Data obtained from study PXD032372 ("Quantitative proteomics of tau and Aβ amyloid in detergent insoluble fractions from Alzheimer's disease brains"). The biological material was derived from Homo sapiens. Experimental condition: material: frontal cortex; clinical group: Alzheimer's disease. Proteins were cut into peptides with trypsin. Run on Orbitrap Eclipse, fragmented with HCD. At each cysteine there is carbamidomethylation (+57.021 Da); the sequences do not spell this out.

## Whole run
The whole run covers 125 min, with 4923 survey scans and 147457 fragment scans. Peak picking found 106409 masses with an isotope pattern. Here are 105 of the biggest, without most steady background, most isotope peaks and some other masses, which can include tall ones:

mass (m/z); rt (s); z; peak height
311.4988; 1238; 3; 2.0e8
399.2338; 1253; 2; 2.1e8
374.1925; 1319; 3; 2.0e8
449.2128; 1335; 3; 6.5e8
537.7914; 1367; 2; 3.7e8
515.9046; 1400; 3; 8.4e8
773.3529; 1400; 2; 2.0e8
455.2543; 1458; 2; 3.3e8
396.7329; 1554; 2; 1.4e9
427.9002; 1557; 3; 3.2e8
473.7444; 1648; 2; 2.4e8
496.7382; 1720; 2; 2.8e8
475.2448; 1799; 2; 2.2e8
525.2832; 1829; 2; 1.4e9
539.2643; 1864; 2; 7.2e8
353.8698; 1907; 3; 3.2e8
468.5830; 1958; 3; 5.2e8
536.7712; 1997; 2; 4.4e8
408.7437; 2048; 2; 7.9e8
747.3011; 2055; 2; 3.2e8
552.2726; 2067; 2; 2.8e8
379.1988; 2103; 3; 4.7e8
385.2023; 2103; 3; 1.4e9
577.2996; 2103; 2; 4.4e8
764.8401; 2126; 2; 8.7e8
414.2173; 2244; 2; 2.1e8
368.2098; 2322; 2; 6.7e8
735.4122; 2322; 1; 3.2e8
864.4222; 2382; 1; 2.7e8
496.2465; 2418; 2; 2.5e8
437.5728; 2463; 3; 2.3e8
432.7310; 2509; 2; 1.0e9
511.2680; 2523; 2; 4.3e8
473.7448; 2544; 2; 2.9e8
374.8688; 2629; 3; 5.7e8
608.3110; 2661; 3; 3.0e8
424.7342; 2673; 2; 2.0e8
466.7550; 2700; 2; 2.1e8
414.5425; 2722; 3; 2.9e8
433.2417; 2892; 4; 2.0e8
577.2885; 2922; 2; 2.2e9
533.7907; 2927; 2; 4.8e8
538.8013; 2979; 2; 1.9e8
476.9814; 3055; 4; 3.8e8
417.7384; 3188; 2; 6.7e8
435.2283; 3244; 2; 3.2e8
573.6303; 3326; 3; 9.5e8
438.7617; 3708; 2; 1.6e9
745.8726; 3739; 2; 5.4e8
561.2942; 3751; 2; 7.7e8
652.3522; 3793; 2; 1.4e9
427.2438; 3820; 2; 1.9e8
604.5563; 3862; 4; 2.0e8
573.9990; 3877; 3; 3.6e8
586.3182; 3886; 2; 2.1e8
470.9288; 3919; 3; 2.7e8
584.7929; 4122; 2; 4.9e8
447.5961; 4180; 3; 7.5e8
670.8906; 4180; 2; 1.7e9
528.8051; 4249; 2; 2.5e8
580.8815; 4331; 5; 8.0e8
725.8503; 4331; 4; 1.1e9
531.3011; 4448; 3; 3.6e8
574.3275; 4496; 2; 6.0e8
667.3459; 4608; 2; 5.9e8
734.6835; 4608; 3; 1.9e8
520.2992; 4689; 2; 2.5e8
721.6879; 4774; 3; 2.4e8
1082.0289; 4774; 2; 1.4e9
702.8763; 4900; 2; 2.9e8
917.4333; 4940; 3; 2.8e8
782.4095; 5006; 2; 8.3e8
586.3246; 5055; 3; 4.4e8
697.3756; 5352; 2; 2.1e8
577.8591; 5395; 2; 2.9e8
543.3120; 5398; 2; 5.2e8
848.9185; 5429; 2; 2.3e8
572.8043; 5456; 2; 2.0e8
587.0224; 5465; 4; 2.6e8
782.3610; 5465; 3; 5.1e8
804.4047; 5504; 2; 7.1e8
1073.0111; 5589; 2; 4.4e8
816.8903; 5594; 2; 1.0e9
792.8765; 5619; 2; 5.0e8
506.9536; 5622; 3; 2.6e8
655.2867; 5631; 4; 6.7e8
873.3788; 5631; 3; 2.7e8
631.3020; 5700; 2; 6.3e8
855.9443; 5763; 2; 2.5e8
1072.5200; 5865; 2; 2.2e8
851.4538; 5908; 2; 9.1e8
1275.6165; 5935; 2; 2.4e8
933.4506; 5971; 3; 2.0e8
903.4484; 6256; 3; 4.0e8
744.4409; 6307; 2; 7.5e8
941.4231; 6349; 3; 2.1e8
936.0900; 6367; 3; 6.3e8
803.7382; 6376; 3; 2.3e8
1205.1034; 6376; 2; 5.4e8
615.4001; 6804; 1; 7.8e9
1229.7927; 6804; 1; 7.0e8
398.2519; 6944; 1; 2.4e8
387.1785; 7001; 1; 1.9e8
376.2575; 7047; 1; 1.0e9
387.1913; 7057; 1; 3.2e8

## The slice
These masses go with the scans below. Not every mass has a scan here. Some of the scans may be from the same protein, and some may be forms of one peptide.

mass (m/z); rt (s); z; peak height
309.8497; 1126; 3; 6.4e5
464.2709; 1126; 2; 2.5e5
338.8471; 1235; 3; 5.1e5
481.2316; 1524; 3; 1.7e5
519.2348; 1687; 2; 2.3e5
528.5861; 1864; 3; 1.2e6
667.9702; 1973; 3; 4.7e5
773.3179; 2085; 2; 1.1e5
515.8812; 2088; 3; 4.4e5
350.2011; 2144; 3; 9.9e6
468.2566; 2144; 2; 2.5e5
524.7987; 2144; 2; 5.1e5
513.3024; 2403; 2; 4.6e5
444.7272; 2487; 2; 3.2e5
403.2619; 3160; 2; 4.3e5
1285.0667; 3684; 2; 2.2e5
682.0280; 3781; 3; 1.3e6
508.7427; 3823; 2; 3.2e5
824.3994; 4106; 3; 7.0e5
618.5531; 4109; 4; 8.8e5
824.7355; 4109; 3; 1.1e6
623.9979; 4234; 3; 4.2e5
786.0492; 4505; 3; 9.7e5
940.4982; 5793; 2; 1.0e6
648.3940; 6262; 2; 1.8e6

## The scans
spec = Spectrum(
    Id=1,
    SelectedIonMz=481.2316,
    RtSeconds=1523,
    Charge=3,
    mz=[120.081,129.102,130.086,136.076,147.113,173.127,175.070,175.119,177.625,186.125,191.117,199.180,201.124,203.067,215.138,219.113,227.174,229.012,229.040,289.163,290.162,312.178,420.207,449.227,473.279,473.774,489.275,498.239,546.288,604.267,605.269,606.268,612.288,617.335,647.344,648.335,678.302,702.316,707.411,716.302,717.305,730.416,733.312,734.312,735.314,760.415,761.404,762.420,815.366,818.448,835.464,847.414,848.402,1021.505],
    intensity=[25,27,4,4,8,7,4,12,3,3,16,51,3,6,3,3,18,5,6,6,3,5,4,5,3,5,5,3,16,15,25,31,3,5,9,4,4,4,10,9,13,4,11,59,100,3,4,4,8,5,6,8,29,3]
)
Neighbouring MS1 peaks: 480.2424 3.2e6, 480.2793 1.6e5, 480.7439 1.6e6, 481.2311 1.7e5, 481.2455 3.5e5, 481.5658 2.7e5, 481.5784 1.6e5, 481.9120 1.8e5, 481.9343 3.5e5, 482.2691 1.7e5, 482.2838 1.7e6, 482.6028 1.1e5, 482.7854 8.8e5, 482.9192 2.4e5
Best hit: AFSDSSSLTPHHR (confident, 99%)
Protein: Zinc finger protein 483 (ZNF483, Q8TF39)
Identified fragments:
| m/z | ion |
|---|---|
| 120.081 | immonium F |
| 175.119 | y(1) |
| 191.117 | a(2) |
| 219.113 | b(2) |
| 312.178 | y(2) |
| 546.288 | y(4) |
| 612.288 | y(11)^2 |
| 647.344 | y(5) |
| 760.415 | y(6) |
| 1021.505 | y(9) |

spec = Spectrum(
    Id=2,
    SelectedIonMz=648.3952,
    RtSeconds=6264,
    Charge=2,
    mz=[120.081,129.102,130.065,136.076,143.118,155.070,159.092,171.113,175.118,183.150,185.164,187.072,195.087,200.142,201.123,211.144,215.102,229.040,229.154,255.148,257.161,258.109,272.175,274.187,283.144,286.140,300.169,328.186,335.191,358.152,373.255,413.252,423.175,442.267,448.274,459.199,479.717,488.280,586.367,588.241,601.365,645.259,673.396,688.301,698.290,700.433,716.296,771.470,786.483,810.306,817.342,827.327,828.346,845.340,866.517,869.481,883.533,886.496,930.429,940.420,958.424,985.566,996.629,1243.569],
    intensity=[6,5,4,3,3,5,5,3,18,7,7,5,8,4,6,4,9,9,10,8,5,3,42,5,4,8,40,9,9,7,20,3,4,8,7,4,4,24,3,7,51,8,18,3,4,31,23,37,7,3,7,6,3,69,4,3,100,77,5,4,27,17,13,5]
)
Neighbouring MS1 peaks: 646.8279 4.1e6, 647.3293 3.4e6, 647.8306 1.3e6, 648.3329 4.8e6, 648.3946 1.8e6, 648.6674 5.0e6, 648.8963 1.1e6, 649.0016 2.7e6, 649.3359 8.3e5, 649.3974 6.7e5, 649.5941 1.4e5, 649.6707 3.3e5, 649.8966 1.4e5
Best hit: WLIPISALQVR (confident, 99%)
Protein: Rho guanine nucleotide exchange factor TIAM2 (TIAM2, Q8IVF5)
Identified fragments:
| m/z | ion |
|---|---|
| 159.092 | immonium W |
| 175.118 | y(1) |
| 257.161 | y(2)-NH3 |
| 272.175 | a(2) |
| 274.187 | y(2) |
| 300.169 | b(2) |
| 413.252 | b(3) |
| 442.267 | y(8)^2 |
| 586.367 | y(5) |
| 673.396 | y(6) |
| 786.483 | y(7) |
| 866.517 | y(8)-NH3 |
| 883.533 | y(8) |
| 996.629 | y(9) |
Another precursor seems to contribute: GHYTEGAELVDAVLDVVR, 3+, precursor 648.33. Ions: b(2) 195.087, b(3) 358.152, y(3) 373.255, b(4) 459.199, y(4) 488.280, b(5) 588.241, y(5) 601.365, b(6) 645.259, y(6) 700.433, b(7) 716.296, y(7) 771.470, b(8) 845.340, y(8) 886.496, b(9) 958.424, y(9) 985.566

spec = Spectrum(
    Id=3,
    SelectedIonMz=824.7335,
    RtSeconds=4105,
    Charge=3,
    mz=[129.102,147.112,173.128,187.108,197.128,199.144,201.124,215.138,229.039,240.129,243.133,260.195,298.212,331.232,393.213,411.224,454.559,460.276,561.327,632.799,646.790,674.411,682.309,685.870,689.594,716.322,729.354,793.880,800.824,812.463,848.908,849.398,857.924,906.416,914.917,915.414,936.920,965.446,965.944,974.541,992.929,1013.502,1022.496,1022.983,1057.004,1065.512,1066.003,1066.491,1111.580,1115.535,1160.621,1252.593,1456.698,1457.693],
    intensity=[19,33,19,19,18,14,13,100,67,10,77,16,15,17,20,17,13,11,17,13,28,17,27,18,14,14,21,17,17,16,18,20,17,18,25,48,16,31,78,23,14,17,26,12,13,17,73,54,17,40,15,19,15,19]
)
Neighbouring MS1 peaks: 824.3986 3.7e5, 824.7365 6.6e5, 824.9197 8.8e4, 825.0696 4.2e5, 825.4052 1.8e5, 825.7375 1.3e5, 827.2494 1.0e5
Best hit: not identified

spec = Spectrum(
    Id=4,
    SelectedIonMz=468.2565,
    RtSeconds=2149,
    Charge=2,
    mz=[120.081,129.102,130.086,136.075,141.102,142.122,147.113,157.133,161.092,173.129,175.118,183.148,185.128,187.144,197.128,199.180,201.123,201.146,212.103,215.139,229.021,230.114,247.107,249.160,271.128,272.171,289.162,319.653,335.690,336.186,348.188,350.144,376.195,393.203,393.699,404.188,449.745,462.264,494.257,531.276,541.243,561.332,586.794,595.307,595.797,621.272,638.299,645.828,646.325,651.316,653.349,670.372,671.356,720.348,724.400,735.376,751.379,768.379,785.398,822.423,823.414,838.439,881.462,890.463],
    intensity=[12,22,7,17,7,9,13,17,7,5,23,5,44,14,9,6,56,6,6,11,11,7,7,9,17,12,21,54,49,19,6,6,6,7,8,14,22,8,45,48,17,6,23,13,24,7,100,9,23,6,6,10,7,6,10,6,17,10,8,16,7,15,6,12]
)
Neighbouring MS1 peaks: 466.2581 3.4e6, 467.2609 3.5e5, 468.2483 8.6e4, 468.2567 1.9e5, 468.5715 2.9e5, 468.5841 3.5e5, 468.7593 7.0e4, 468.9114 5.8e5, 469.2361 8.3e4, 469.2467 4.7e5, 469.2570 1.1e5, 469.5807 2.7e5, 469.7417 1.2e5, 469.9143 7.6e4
Best hit: IALPHDNR (confident, 99%)
Protein: WD repeat-containing protein 37 (WDR37, Q9Y2I8)
Identified fragments:
| m/z | ion |
|---|---|
| 157.133 | a(2) |
| 175.118 | y(1) |
| 185.128 | b(2) |
| 271.128 | y(4)^2 |
| 289.162 | y(2) |
| 319.653 | y(5)^2 |
| 350.144 | internal PHD |
| 376.195 | y(6)^2 |
| 404.188 | y(3) |
| 541.243 | y(4) |
| 621.272 | y(5)-NH3 |
| 638.299 | y(5) |
| 751.379 | y(6) |
| 822.423 | y(7) |

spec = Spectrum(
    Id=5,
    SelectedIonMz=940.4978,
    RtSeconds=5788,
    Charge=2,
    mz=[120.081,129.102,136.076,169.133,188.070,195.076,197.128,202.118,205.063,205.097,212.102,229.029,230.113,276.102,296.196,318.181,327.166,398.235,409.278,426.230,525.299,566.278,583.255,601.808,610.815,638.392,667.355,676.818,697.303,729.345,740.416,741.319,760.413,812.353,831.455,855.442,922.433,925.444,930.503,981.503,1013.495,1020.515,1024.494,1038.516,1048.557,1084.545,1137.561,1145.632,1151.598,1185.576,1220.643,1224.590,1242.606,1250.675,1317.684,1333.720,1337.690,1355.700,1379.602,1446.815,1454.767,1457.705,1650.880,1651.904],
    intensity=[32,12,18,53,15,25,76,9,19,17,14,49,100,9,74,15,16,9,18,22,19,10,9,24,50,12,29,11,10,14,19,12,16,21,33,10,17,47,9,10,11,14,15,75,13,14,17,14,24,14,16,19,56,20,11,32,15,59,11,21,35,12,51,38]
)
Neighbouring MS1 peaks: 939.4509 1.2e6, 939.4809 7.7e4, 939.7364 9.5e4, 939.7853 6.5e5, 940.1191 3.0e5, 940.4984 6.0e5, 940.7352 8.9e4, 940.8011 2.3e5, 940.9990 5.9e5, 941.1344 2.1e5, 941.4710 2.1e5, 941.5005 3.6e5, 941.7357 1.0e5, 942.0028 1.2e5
Best hit: TQPVVLGTASADHTALLW (confident, 99%)
Protein: WD repeat-containing protein 37 (WDR37, Q9Y2I8)
Identified fragments:
| m/z | ion |
|---|---|
| 202.118 | a(2) |
| 205.097 | y(1) |
| 212.102 | b(2)-H2O |
| 230.113 | b(2) |
| 296.196 | internal PVV |
| 318.181 | y(2) |
| 327.166 | b(3) |
| 409.278 | internal PVVL |
| 426.230 | b(4) |
| 525.299 | b(5) |
| 638.392 | b(6) |
| 740.416 | y(6) |
| 855.442 | y(7) |
| 1013.495 | y(9) |
| 1084.545 | y(10) |
| 1185.576 | y(11) |
| 1224.590 | y(12)-H2O |
| 1242.606 | y(12) |
| 1337.690 | y(13)-H2O |
| 1355.700 | y(13) |
| 1454.767 | y(14) |
| 1650.880 | y(16) |

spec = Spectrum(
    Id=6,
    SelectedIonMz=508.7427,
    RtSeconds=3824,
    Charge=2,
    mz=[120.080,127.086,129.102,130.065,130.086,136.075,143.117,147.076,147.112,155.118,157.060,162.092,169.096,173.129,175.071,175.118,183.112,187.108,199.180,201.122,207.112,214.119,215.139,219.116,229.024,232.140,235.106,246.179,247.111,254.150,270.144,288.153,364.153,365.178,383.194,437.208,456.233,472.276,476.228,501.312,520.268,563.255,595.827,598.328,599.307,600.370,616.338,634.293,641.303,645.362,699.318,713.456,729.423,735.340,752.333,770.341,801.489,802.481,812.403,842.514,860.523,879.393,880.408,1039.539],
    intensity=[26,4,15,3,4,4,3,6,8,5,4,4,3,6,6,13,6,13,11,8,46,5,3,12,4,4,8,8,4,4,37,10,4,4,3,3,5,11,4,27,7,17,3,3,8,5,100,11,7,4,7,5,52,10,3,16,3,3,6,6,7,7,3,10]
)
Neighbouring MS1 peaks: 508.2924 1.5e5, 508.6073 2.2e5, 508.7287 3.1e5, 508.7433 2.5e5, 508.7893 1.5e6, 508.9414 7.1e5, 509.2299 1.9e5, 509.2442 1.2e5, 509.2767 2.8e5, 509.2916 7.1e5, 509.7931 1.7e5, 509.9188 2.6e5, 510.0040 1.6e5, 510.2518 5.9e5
Best hit: [Gln->pyro-Glu]-QAVTASWDR (fairly confident, 90%)
Protein: WD repeat-containing protein 37 (WDR37, Q9Y2I8)
Identified fragments:
| m/z | ion |
|---|---|
| 175.118 | y(1) |
| 254.150 | a(3) |
| 365.178 | b(4)-H2O |
| 383.194 | b(4) |
| 437.208 | b(5)-NH3 |
| 476.228 | y(3) |
| 563.255 | y(4) |
| 634.293 | y(5) |
| 735.340 | y(6) |

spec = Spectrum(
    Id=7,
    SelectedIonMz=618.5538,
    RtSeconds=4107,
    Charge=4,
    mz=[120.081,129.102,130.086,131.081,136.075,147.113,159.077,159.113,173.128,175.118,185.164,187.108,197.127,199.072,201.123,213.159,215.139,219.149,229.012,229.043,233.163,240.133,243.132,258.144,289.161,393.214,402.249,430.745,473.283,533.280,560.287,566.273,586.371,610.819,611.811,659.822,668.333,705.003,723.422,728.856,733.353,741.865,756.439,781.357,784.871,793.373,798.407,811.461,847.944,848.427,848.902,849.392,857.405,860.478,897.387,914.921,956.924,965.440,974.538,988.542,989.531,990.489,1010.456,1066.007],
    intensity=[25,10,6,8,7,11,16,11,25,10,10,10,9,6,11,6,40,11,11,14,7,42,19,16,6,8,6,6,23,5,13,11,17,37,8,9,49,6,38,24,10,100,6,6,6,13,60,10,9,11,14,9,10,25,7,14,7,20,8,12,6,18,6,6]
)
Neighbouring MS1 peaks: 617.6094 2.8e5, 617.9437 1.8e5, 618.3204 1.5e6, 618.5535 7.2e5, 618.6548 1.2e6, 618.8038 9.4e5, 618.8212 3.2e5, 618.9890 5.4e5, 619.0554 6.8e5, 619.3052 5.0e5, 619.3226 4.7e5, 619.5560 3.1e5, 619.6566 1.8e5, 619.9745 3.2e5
Best hit: ELVSLTDQESEEHYHLTEALK (fairly confident, 90%)
Protein: Rho guanine nucleotide exchange factor TIAM2 (TIAM2, Q8IVF5)
Identified fragments:
| m/z | ion |
|---|---|
| 129.102 | y(1)-H2O |
| 130.086 | y(1)-NH3 |
| 136.075 | immonium Y |
| 147.113 | y(1) |
| 215.139 | a(2) |
| 243.132 | b(2) |
| 611.811 | y(10)-H2O^2 |
| 728.856 | y(12)^2 |
| 784.871 | y(13)-NH3^2 |
| 793.373 | y(13)^2 |
| 811.461 | y(7) |
| 848.902 | y(14)-NH3^2 |
| 857.405 | y(14)^2 |
| 914.921 | y(15)^2 |
| 956.924 | y(16)-NH3^2 |
| 965.440 | y(16)^2 |
| 974.538 | y(8) |
Another precursor seems to contribute: ASVLFDTMQHHLALNR, 3+, precursor 618.32. Ions: b(2) 159.077, y(1) 175.118, b(3) 258.144, y(2) 289.161, y(4) 473.283, y(6) 723.422, y(7) 860.478, y(8) 988.542

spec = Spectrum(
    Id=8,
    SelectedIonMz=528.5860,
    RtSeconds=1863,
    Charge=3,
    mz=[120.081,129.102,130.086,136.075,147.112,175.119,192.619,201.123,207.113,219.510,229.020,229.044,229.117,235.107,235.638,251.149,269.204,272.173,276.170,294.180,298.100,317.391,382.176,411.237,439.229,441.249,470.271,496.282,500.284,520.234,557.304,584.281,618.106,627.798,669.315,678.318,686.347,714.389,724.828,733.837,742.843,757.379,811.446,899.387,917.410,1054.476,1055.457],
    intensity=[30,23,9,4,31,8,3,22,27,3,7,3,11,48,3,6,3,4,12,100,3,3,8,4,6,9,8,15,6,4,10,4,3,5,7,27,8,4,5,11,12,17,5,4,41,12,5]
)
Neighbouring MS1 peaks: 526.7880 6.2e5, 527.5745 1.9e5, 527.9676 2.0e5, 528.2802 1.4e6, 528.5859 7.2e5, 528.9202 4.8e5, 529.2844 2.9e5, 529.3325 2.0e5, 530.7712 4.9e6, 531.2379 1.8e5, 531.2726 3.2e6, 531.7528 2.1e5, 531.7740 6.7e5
Best hit: VETSLHCAESPTPR (confident, 99%)
Protein: Uncharacterized protein C17orf100 (C17orf100, A8MU93)
Identified fragments:
| m/z | ion |
|---|---|
| 175.119 | y(1) |
| 201.123 | a(2) |
| 229.117 | b(2) |
| 235.638 | y(4)^2 |
| 272.173 | y(2) |
| 439.229 | internal TSLH |
| 470.271 | y(4) |
| 557.304 | y(5) |
| 584.281 | y(10)^2 |
| 627.798 | y(11)^2 |
| 669.315 | y(6)-NH3 |
| 678.318 | y(12)^2 |
| 686.347 | y(6) |
| 733.837 | y(13)-H2O^2 |
| 742.843 | y(13)^2 |
| 757.379 | y(7) |
| 917.410 | y(8) |
| 1054.476 | y(9) |

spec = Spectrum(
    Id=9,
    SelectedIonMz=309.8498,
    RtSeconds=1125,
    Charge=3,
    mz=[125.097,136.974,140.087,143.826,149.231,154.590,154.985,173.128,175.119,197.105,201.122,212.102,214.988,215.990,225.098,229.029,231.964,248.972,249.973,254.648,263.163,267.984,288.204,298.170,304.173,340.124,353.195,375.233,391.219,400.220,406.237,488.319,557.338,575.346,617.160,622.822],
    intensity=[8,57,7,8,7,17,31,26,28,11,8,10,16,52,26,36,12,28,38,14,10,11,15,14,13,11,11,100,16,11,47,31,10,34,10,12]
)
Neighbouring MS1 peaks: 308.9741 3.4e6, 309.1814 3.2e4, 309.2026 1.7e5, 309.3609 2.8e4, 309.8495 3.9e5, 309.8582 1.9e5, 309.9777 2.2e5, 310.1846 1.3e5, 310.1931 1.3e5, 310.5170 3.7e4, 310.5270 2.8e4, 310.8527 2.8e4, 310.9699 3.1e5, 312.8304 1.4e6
Best hit: KSHSLSIR (confident, 99%)
Protein: WD repeat-containing protein 37 (WDR37, Q9Y2I8)
Identified fragments:
| m/z | ion |
|---|---|
| 175.119 | y(1) |
| 212.102 | b(4)-NH3^2 |
| 288.204 | y(2) |
| 304.173 | p-NH3^3 |
| 353.195 | b(3) |
| 375.233 | y(3) |
| 391.219 | y(7)-H2O^2 |
| 400.220 | y(7)^2 |
| 488.319 | y(4) |
| 557.338 | y(5)-H2O |
| 575.346 | y(5) |

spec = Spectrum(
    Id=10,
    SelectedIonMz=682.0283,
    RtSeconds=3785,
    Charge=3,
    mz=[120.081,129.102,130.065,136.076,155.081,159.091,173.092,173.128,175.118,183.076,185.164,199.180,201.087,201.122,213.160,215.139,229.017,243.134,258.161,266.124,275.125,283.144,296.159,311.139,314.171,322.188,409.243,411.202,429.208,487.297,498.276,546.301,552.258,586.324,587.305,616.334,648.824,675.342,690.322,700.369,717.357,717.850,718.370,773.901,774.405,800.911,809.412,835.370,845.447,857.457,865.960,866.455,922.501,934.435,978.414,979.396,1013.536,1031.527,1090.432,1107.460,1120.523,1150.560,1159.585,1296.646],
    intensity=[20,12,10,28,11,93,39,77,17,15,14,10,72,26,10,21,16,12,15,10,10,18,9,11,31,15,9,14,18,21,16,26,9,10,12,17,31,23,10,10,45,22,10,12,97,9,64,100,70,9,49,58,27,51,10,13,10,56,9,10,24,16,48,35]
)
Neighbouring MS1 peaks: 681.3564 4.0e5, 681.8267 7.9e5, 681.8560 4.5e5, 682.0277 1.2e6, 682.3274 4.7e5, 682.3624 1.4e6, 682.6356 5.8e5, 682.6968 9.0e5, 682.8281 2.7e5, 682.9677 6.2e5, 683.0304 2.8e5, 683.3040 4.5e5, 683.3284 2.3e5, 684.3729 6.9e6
Best hit: no reliable match
Seems to contain ions of: ELWVCEGGGVTR, 2+, precursor 681.83. Ions: y(1) 175.118, b(2) 243.134, y(6) 546.301, y(7) 675.342, y(8) 835.370, y(9) 934.435, y(10) 1120.523

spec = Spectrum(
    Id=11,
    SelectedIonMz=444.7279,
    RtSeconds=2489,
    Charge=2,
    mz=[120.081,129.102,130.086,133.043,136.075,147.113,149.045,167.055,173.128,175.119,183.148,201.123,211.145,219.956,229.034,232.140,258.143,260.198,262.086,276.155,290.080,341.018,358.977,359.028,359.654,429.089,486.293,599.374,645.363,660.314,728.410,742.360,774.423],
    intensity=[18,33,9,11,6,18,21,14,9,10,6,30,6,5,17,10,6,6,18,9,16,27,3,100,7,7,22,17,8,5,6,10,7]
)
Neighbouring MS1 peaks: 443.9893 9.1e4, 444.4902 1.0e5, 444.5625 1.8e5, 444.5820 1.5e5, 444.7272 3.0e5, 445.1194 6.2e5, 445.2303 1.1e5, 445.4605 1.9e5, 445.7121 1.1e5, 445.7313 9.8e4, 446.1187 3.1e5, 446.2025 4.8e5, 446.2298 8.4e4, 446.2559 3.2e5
Best hit: CELPLEK (confident, 99%)
Protein: Rho guanine nucleotide exchange factor TIAM2 (TIAM2, Q8IVF5)
Identified fragments:
| m/z | ion |
|---|---|
| 129.102 | y(1)-H2O |
| 130.086 | y(1)-NH3 |
| 133.043 | a(1) |
| 147.113 | y(1) |
| 258.143 | y(2)-H2O |
| 262.086 | a(2) |
| 276.155 | y(2) |
| 290.080 | b(2) |
| 486.293 | y(4) |
| 599.374 | y(5) |

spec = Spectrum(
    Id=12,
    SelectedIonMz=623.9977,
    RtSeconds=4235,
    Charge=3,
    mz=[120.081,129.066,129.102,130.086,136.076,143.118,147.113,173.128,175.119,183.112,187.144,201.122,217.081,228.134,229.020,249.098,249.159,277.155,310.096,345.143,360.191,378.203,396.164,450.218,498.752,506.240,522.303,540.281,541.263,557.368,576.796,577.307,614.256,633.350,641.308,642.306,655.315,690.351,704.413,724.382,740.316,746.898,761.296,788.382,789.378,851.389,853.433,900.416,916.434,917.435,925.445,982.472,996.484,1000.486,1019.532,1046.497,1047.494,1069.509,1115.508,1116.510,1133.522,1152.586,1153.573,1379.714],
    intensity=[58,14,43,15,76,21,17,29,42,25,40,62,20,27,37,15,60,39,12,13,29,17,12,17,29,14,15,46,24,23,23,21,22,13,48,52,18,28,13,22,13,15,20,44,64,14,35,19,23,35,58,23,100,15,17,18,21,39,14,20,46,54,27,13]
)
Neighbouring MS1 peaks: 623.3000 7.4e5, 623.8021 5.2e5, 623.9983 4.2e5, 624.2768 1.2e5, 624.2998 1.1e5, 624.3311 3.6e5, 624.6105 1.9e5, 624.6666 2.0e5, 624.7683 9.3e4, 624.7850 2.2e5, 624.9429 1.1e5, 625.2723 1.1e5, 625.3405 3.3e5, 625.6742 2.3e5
Best hit: IYTLGGLGVAGNVDHVER (confident, 99%)
Protein: Kelch-like protein 29 (KLHL29, Q96CT2)
Identified fragments:
| m/z | ion |
|---|---|
| 136.076 | immonium Y |
| 175.119 | y(1) |
| 228.134 | internal LGG |
| 249.159 | a(2) |
| 277.155 | b(2) |
| 360.191 | b(3)-H2O |
| 378.203 | b(3) |
| 498.752 | y(9)^2 |
| 540.281 | y(4) |
| 576.796 | y(11)^2 |
| 655.315 | y(5) |
| 690.351 | y(14)^2 |
| 746.898 | y(15)^2 |
| 851.389 | y(7)-NH3 |
| 925.445 | y(8) |
| 996.484 | y(9) |
| 1152.586 | y(11) |
| 1379.714 | y(14) |

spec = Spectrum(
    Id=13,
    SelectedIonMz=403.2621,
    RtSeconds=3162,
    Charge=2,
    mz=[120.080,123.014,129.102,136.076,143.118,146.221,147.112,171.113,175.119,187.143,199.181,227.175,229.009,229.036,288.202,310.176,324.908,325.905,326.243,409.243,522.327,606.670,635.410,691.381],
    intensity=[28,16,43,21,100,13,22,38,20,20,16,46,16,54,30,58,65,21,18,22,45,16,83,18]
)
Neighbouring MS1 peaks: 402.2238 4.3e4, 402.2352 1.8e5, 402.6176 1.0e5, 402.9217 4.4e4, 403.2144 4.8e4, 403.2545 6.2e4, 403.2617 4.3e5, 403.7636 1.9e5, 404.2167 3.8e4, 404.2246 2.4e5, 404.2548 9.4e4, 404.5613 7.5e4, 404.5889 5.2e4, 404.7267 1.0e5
Best hit: AVILVYK (confident, 99%)
Protein: Rho guanine nucleotide exchange factor TIAM2 (TIAM2, Q8IVF5)
Identified fragments:
| m/z | ion |
|---|---|
| 129.102 | y(1)-H2O |
| 136.076 | immonium Y |
| 143.118 | a(2) |
| 147.112 | y(1) |
| 171.113 | b(2) |
| 199.181 | internal IL-CO |
| 227.175 | internal IL |
| 310.176 | y(2) |
| 326.243 | internal VIL |
| 409.243 | y(3) |
| 522.327 | y(4) |
| 635.410 | y(5) |

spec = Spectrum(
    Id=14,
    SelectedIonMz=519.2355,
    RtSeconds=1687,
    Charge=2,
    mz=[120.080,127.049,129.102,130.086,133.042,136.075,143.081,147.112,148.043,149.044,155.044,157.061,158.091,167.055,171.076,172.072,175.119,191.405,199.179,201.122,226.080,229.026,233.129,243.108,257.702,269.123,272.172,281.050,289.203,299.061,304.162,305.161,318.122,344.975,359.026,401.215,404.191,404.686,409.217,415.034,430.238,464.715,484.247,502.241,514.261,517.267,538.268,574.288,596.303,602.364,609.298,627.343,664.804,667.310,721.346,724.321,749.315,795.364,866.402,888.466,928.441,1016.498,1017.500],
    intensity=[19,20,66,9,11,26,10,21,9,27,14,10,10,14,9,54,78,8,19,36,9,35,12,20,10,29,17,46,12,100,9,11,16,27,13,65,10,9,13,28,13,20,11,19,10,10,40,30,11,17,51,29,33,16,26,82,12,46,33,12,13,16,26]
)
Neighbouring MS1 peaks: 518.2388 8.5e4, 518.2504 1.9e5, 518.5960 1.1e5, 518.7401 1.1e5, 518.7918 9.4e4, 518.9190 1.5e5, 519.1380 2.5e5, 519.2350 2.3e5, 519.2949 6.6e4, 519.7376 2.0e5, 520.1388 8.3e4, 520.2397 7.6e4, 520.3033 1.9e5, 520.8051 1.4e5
Best hit: GNAADAESFR (confident, 99%)
Protein: Zinc finger protein 483 (ZNF483, Q8TF39)
Identified fragments:
| m/z | ion |
|---|---|
| 120.080 | immonium F |
| 155.044 | b(2)-NH3 |
| 158.091 | y(1)-NH3 |
| 172.072 | b(2) |
| 175.119 | y(1) |
| 226.080 | b(3)-NH3 |
| 243.108 | b(3) |
| 305.161 | y(2)-NH3 |
| 409.217 | y(3) |
| 538.268 | y(4) |
| 609.298 | y(5) |
| 724.321 | y(6) |
| 795.364 | y(7) |
| 866.402 | y(8) |
Another precursor seems to contribute: LIERDPYEHPER, 3+, precursor 518.59. Ions: y(2) 304.162, y(3) 401.215, b(5) 627.343, y(5) 667.310, b(8) 1016.498

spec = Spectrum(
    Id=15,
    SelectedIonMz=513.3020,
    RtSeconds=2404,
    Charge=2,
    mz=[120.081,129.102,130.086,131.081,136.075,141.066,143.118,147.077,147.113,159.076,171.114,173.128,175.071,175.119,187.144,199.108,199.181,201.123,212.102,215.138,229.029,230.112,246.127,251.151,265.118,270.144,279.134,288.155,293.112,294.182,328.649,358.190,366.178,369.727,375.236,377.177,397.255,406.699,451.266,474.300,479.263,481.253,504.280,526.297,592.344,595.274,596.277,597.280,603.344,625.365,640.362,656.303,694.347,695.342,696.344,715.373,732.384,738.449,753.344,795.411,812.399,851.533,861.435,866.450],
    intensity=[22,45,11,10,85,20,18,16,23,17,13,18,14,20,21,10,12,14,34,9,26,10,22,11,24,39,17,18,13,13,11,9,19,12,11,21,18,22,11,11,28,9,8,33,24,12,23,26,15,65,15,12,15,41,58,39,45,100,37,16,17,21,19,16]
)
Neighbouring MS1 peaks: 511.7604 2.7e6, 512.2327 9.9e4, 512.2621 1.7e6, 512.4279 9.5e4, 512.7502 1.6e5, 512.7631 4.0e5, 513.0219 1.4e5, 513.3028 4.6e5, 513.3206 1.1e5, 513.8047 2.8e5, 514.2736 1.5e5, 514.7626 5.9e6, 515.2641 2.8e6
Best hit: SSILVEHLK (confident, 99%)
Protein: Zinc finger protein 483 (ZNF483, Q8TF39)
Identified fragments:
| m/z | ion |
|---|---|
| 129.102 | y(1)-H2O |
| 130.086 | y(1)-NH3 |
| 147.077 | a(2) |
| 147.113 | y(1) |
| 175.071 | b(2) |
| 270.144 | b(3)-H2O |
| 288.155 | b(3) |
| 366.178 | internal VEH |
| 369.727 | y(6)^2 |
| 397.255 | y(3) |
| 479.263 | internal LVEH |
| 526.297 | y(4) |
| 625.365 | y(5) |
| 738.449 | y(6) |
| 851.533 | y(7) |

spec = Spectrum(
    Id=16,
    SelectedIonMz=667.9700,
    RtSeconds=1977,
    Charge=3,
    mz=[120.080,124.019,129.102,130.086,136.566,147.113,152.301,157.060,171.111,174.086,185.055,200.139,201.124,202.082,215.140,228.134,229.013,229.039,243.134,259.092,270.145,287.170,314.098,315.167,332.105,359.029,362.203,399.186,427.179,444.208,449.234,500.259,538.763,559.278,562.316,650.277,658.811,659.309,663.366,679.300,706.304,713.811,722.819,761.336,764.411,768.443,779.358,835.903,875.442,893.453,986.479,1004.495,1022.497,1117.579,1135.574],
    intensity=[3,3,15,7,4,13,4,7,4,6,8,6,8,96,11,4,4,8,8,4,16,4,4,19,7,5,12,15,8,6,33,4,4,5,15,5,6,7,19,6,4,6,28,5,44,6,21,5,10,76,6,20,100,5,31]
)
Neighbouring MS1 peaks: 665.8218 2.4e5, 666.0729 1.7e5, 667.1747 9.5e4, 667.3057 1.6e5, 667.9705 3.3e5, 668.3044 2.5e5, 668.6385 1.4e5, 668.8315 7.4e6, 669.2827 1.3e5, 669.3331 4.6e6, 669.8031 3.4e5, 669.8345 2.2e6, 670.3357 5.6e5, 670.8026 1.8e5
Best hit: ESDILSDEDDDHRQTVK (fairly confident, 90%)
Protein: Rho guanine nucleotide exchange factor TIAM2 (TIAM2, Q8IVF5)
Identified fragments:
| m/z | ion |
|---|---|
| 129.102 | y(1)-H2O |
| 130.086 | y(1)-NH3 |
| 147.113 | y(1) |
| 314.098 | b(3)-H2O |
| 332.105 | b(3) |
| 427.179 | b(4)-H2O |
| 679.300 | y(11)^2 |
| 713.811 | y(12)-H2O^2 |
| 722.819 | y(12)^2 |
| 768.443 | y(6) |
| 779.358 | y(13)^2 |
| 835.903 | y(14)^2 |
Another precursor seems to contribute: SNIEETTISSQK, 2+, precursor 668.83. Ions: b(2) 202.082, b(3) 315.167, y(3) 362.203, b(4) 444.208, y(4) 449.234, y(5) 562.316, y(6) 663.366, y(7) 764.411, y(8) 893.453, y(9) 1022.497, y(10) 1135.574

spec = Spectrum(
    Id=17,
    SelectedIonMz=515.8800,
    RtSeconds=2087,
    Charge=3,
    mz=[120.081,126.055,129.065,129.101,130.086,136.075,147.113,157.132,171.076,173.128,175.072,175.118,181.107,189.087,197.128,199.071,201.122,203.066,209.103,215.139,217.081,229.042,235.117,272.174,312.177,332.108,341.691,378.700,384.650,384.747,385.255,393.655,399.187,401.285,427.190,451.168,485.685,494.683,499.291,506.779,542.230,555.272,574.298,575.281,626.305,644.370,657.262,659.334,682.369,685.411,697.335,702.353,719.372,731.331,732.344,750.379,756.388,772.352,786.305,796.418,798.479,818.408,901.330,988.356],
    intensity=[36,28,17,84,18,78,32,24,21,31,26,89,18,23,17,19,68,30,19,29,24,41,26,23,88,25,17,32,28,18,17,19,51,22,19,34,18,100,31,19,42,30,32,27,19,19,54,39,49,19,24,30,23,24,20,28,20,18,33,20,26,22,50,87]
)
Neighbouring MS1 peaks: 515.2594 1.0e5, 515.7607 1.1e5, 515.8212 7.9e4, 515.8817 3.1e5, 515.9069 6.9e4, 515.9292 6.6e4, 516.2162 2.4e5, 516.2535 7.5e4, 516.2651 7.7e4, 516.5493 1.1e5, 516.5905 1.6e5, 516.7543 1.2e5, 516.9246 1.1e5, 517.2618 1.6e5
Relative to scan 16, this peptide measures about 456.27 Da lighter. Recurring here: scan 16's b(3). Shifted by that mass, divided by the ion's charge: that scan's y(6) to 312.177 (y(2) here), y(11)^2 to 451.168 (y(7)^2 here), y(12)^2 to 494.683 (y(8)^2 here).
Best hit: ESDILSDEDDDHR (confident, 99%)
Protein: Rho guanine nucleotide exchange factor TIAM2 (TIAM2, Q8IVF5)
Identified fragments:
| m/z | ion |
|---|---|
| 175.118 | y(1) |
| 189.087 | a(2) |
| 199.071 | b(2)-H2O |
| 217.081 | b(2) |
| 312.177 | y(2) |
| 332.108 | b(3) |
| 384.650 | y(6)-H2O^2 |
| 393.655 | y(6)^2 |
| 451.168 | y(7)^2 |
| 485.685 | y(8)-H2O^2 |
| 494.683 | y(8)^2 |
| 542.230 | y(4) |
| 657.262 | y(5) |
| 786.305 | y(6) |
| 901.330 | y(7) |
| 988.356 | y(8) |

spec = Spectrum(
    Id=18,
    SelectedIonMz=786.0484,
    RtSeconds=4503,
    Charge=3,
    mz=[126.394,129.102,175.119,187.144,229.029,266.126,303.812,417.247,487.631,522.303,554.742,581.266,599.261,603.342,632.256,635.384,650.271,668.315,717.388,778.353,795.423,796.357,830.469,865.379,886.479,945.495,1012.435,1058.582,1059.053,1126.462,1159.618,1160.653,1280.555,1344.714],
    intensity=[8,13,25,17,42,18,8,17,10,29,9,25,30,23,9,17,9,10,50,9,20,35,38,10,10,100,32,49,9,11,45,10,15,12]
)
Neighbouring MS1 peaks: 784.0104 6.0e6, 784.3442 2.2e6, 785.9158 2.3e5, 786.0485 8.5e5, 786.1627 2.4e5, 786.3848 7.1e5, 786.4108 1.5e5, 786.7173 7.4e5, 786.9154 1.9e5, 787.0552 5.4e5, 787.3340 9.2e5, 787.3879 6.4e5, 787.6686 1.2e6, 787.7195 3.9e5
Best hit: HQSLDSQSENATIDLNSVLER (confident, 99%)
Protein: Rho guanine nucleotide exchange factor TIAM2 (TIAM2, Q8IVF5)
Identified fragments:
| m/z | ion |
|---|---|
| 175.119 | y(1) |
| 266.126 | b(2) |
| 417.247 | y(3) |
| 554.742 | b(10)-H2O^2 |
| 581.266 | b(5) |
| 599.261 | b(11)^2 |
| 603.342 | y(5) |
| 717.388 | y(6) |
| 778.353 | b(7)-H2O |
| 796.357 | b(7) |
| 830.469 | y(7) |
| 865.379 | b(8)-H2O |
| 945.495 | y(8) |
| 1012.435 | b(9) |
| 1058.582 | y(9) |
| 1126.462 | b(10) |
| 1159.618 | y(10) |
| 1280.555 | b(12)-H2O |
| 1344.714 | y(12) |

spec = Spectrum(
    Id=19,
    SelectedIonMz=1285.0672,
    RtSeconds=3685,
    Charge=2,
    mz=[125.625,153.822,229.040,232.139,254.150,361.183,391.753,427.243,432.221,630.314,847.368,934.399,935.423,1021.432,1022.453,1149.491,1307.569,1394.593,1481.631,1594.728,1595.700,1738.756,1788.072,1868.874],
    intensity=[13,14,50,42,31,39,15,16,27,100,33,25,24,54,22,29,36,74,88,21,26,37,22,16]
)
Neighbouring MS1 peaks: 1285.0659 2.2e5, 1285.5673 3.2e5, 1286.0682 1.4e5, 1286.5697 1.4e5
Best hit: GTLLDSDEGSLSSGTQSSGCPTAEGR (confident, 99%)
Protein: Rho guanine nucleotide exchange factor TIAM2 (TIAM2, Q8IVF5)
Identified fragments:
| m/z | ion |
|---|---|
| 232.139 | y(2) |
| 254.150 | b(3)-H2O |
| 361.183 | y(3) |
| 432.221 | y(4) |
| 630.314 | y(6) |
| 847.368 | y(8) |
| 934.399 | y(9) |
| 1021.432 | y(10) |
| 1149.491 | y(11) |
| 1307.569 | y(13) |
| 1394.593 | y(14) |
| 1481.631 | y(15) |
| 1594.728 | y(16) |
| 1738.756 | y(18) |

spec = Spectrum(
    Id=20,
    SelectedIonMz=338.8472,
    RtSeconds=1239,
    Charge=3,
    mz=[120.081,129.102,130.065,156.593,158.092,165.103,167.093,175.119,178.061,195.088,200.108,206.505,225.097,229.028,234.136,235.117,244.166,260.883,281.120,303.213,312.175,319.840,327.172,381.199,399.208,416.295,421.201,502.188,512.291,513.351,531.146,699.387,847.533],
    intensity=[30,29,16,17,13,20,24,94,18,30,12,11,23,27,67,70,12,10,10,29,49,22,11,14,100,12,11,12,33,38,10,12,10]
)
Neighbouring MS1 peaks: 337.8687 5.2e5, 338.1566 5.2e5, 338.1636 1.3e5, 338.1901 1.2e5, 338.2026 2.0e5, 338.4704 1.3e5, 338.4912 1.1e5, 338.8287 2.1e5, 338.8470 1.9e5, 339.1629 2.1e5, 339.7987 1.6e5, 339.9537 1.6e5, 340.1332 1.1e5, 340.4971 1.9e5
Best hit: GHFCPIKR (confident, 99%)
Protein: Rho guanine nucleotide exchange factor TIAM2 (TIAM2, Q8IVF5)
Identified fragments:
| m/z | ion |
|---|---|
| 120.081 | immonium F |
| 158.092 | y(1)-NH3 |
| 167.093 | a(2) |
| 175.119 | y(1) |
| 195.088 | b(2) |
| 303.213 | y(2) |
| 319.840 | y(7)^3 |
| 416.295 | y(3) |
| 502.188 | b(4) |
| 513.351 | y(4) |

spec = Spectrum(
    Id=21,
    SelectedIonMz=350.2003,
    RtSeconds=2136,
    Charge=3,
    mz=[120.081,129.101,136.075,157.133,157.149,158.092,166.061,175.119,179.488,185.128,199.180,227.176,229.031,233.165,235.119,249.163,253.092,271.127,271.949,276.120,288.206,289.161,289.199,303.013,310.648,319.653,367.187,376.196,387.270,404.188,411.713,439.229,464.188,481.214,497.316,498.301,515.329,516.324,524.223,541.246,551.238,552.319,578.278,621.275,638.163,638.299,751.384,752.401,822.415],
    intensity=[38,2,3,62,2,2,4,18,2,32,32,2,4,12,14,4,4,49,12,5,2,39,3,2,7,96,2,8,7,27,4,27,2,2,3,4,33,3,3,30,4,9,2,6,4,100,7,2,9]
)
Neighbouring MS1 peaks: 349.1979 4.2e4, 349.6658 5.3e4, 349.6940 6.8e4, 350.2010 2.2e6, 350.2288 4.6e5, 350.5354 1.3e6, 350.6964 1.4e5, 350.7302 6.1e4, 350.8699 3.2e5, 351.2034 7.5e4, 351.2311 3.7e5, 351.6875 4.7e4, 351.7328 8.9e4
Compared with scan 4, this peptide measures about 113.08 Da heavier. The two peak together, so the shorter may have broken off the longer in the ion source. Shared peaks include that scan's y(3), y(4), y(4)^2, y(5), y(5)^2, y(6), y(6)^2 and y(7).
Best hit: IIALPHDNR (confident, 99%)
Protein: WD repeat-containing protein 37 (WDR37, Q9Y2I8)
Identified fragments:
| m/z | ion |
|---|---|
| 157.133 | internal IA-CO |
| 158.092 | y(1)-NH3 |
| 175.119 | y(1) |
| 185.128 | internal IA |
| 199.180 | a(2) |
| 227.176 | b(2) |
| 235.119 | internal PH |
| 253.092 | internal HD |
| 271.127 | y(4)^2 |
| 289.161 | y(2) |
| 310.648 | y(5)-H2O^2 |
| 319.653 | y(5)^2 |
| 367.187 | y(6)-H2O^2 |
| 376.196 | y(6)^2 |
| 404.188 | y(3) |
| 411.713 | y(7)^2 |
| 464.188 | internal PHDN |
| 524.223 | y(4)-NH3 |
| 541.246 | y(4) |
| 621.275 | y(5)-NH3 |
| 638.299 | y(5) |
| 751.384 | y(6) |
| 822.415 | y(7) |

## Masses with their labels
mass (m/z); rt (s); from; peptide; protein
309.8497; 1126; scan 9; KSHSLSIR; WDR37
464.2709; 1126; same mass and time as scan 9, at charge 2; KSHSLSIR; WDR37
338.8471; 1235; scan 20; GHFCPIKR; TIAM2
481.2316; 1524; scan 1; AFSDSSSLTPHHR; ZNF483
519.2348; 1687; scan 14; GNAADAESFR; ZNF483
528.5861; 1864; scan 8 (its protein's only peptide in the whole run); VETSLHCAESPTPR; C17orf100 (rests on one peptide)
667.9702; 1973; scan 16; ESDILSDEDDDHRQTVK; TIAM2
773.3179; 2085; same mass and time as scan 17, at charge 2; ESDILSDEDDDHR; TIAM2
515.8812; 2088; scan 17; ESDILSDEDDDHR; TIAM2
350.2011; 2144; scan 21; IIALPHDNR; WDR37
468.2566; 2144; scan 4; IALPHDNR; WDR37
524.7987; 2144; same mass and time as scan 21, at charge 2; IIALPHDNR; WDR37
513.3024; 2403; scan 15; SSILVEHLK; ZNF483
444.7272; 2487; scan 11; CELPLEK; TIAM2
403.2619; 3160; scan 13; AVILVYK; TIAM2
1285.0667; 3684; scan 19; GTLLDSDEGSLSSGTQSSGCPTAEGR; TIAM2
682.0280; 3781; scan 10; not assigned; -
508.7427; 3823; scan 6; [Gln->pyro-Glu]-QAVTASWDR; WDR37
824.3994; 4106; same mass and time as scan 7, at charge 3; ELVSLTDQESEEHYHLTEALK; TIAM2
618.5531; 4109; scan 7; ELVSLTDQESEEHYHLTEALK; TIAM2
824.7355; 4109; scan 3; not assigned; -
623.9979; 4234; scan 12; IYTLGGLGVAGNVDHVER; KLHL29
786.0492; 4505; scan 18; HQSLDSQSENATIDLNSVLER; TIAM2
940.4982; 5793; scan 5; TQPVVLGTASADHTALLW; WDR37
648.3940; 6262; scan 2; WLIPISALQVR; TIAM2

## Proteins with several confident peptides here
- Scans 1, 14 and 15: 3 peptides of Zinc finger protein 483 (ZNF483, Q8TF39). These scans cover residues 43-52, 475-487 and 703-711 of its 744 residues.
- Scans 2, 7, 11, 13, 16, 17, 18, 19 and 20: 9 peptides of Rho guanine nucleotide exchange factor TIAM2 (TIAM2, Q8IVF5). These scans cover residues 1261-1281, 1358-1364, 1393-1403, 1464-1470, 1513-1538, 1564-1580, 1630-1637 and 1656-1676 of its 1701 residues.
- Scans 4, 5, 6, 9 and 21: 5 peptides of WD repeat-containing protein 37 (WDR37, Q9Y2I8). These scans cover residues 19-26, 167-184, 295-303 and 422-430 of its 494 residues.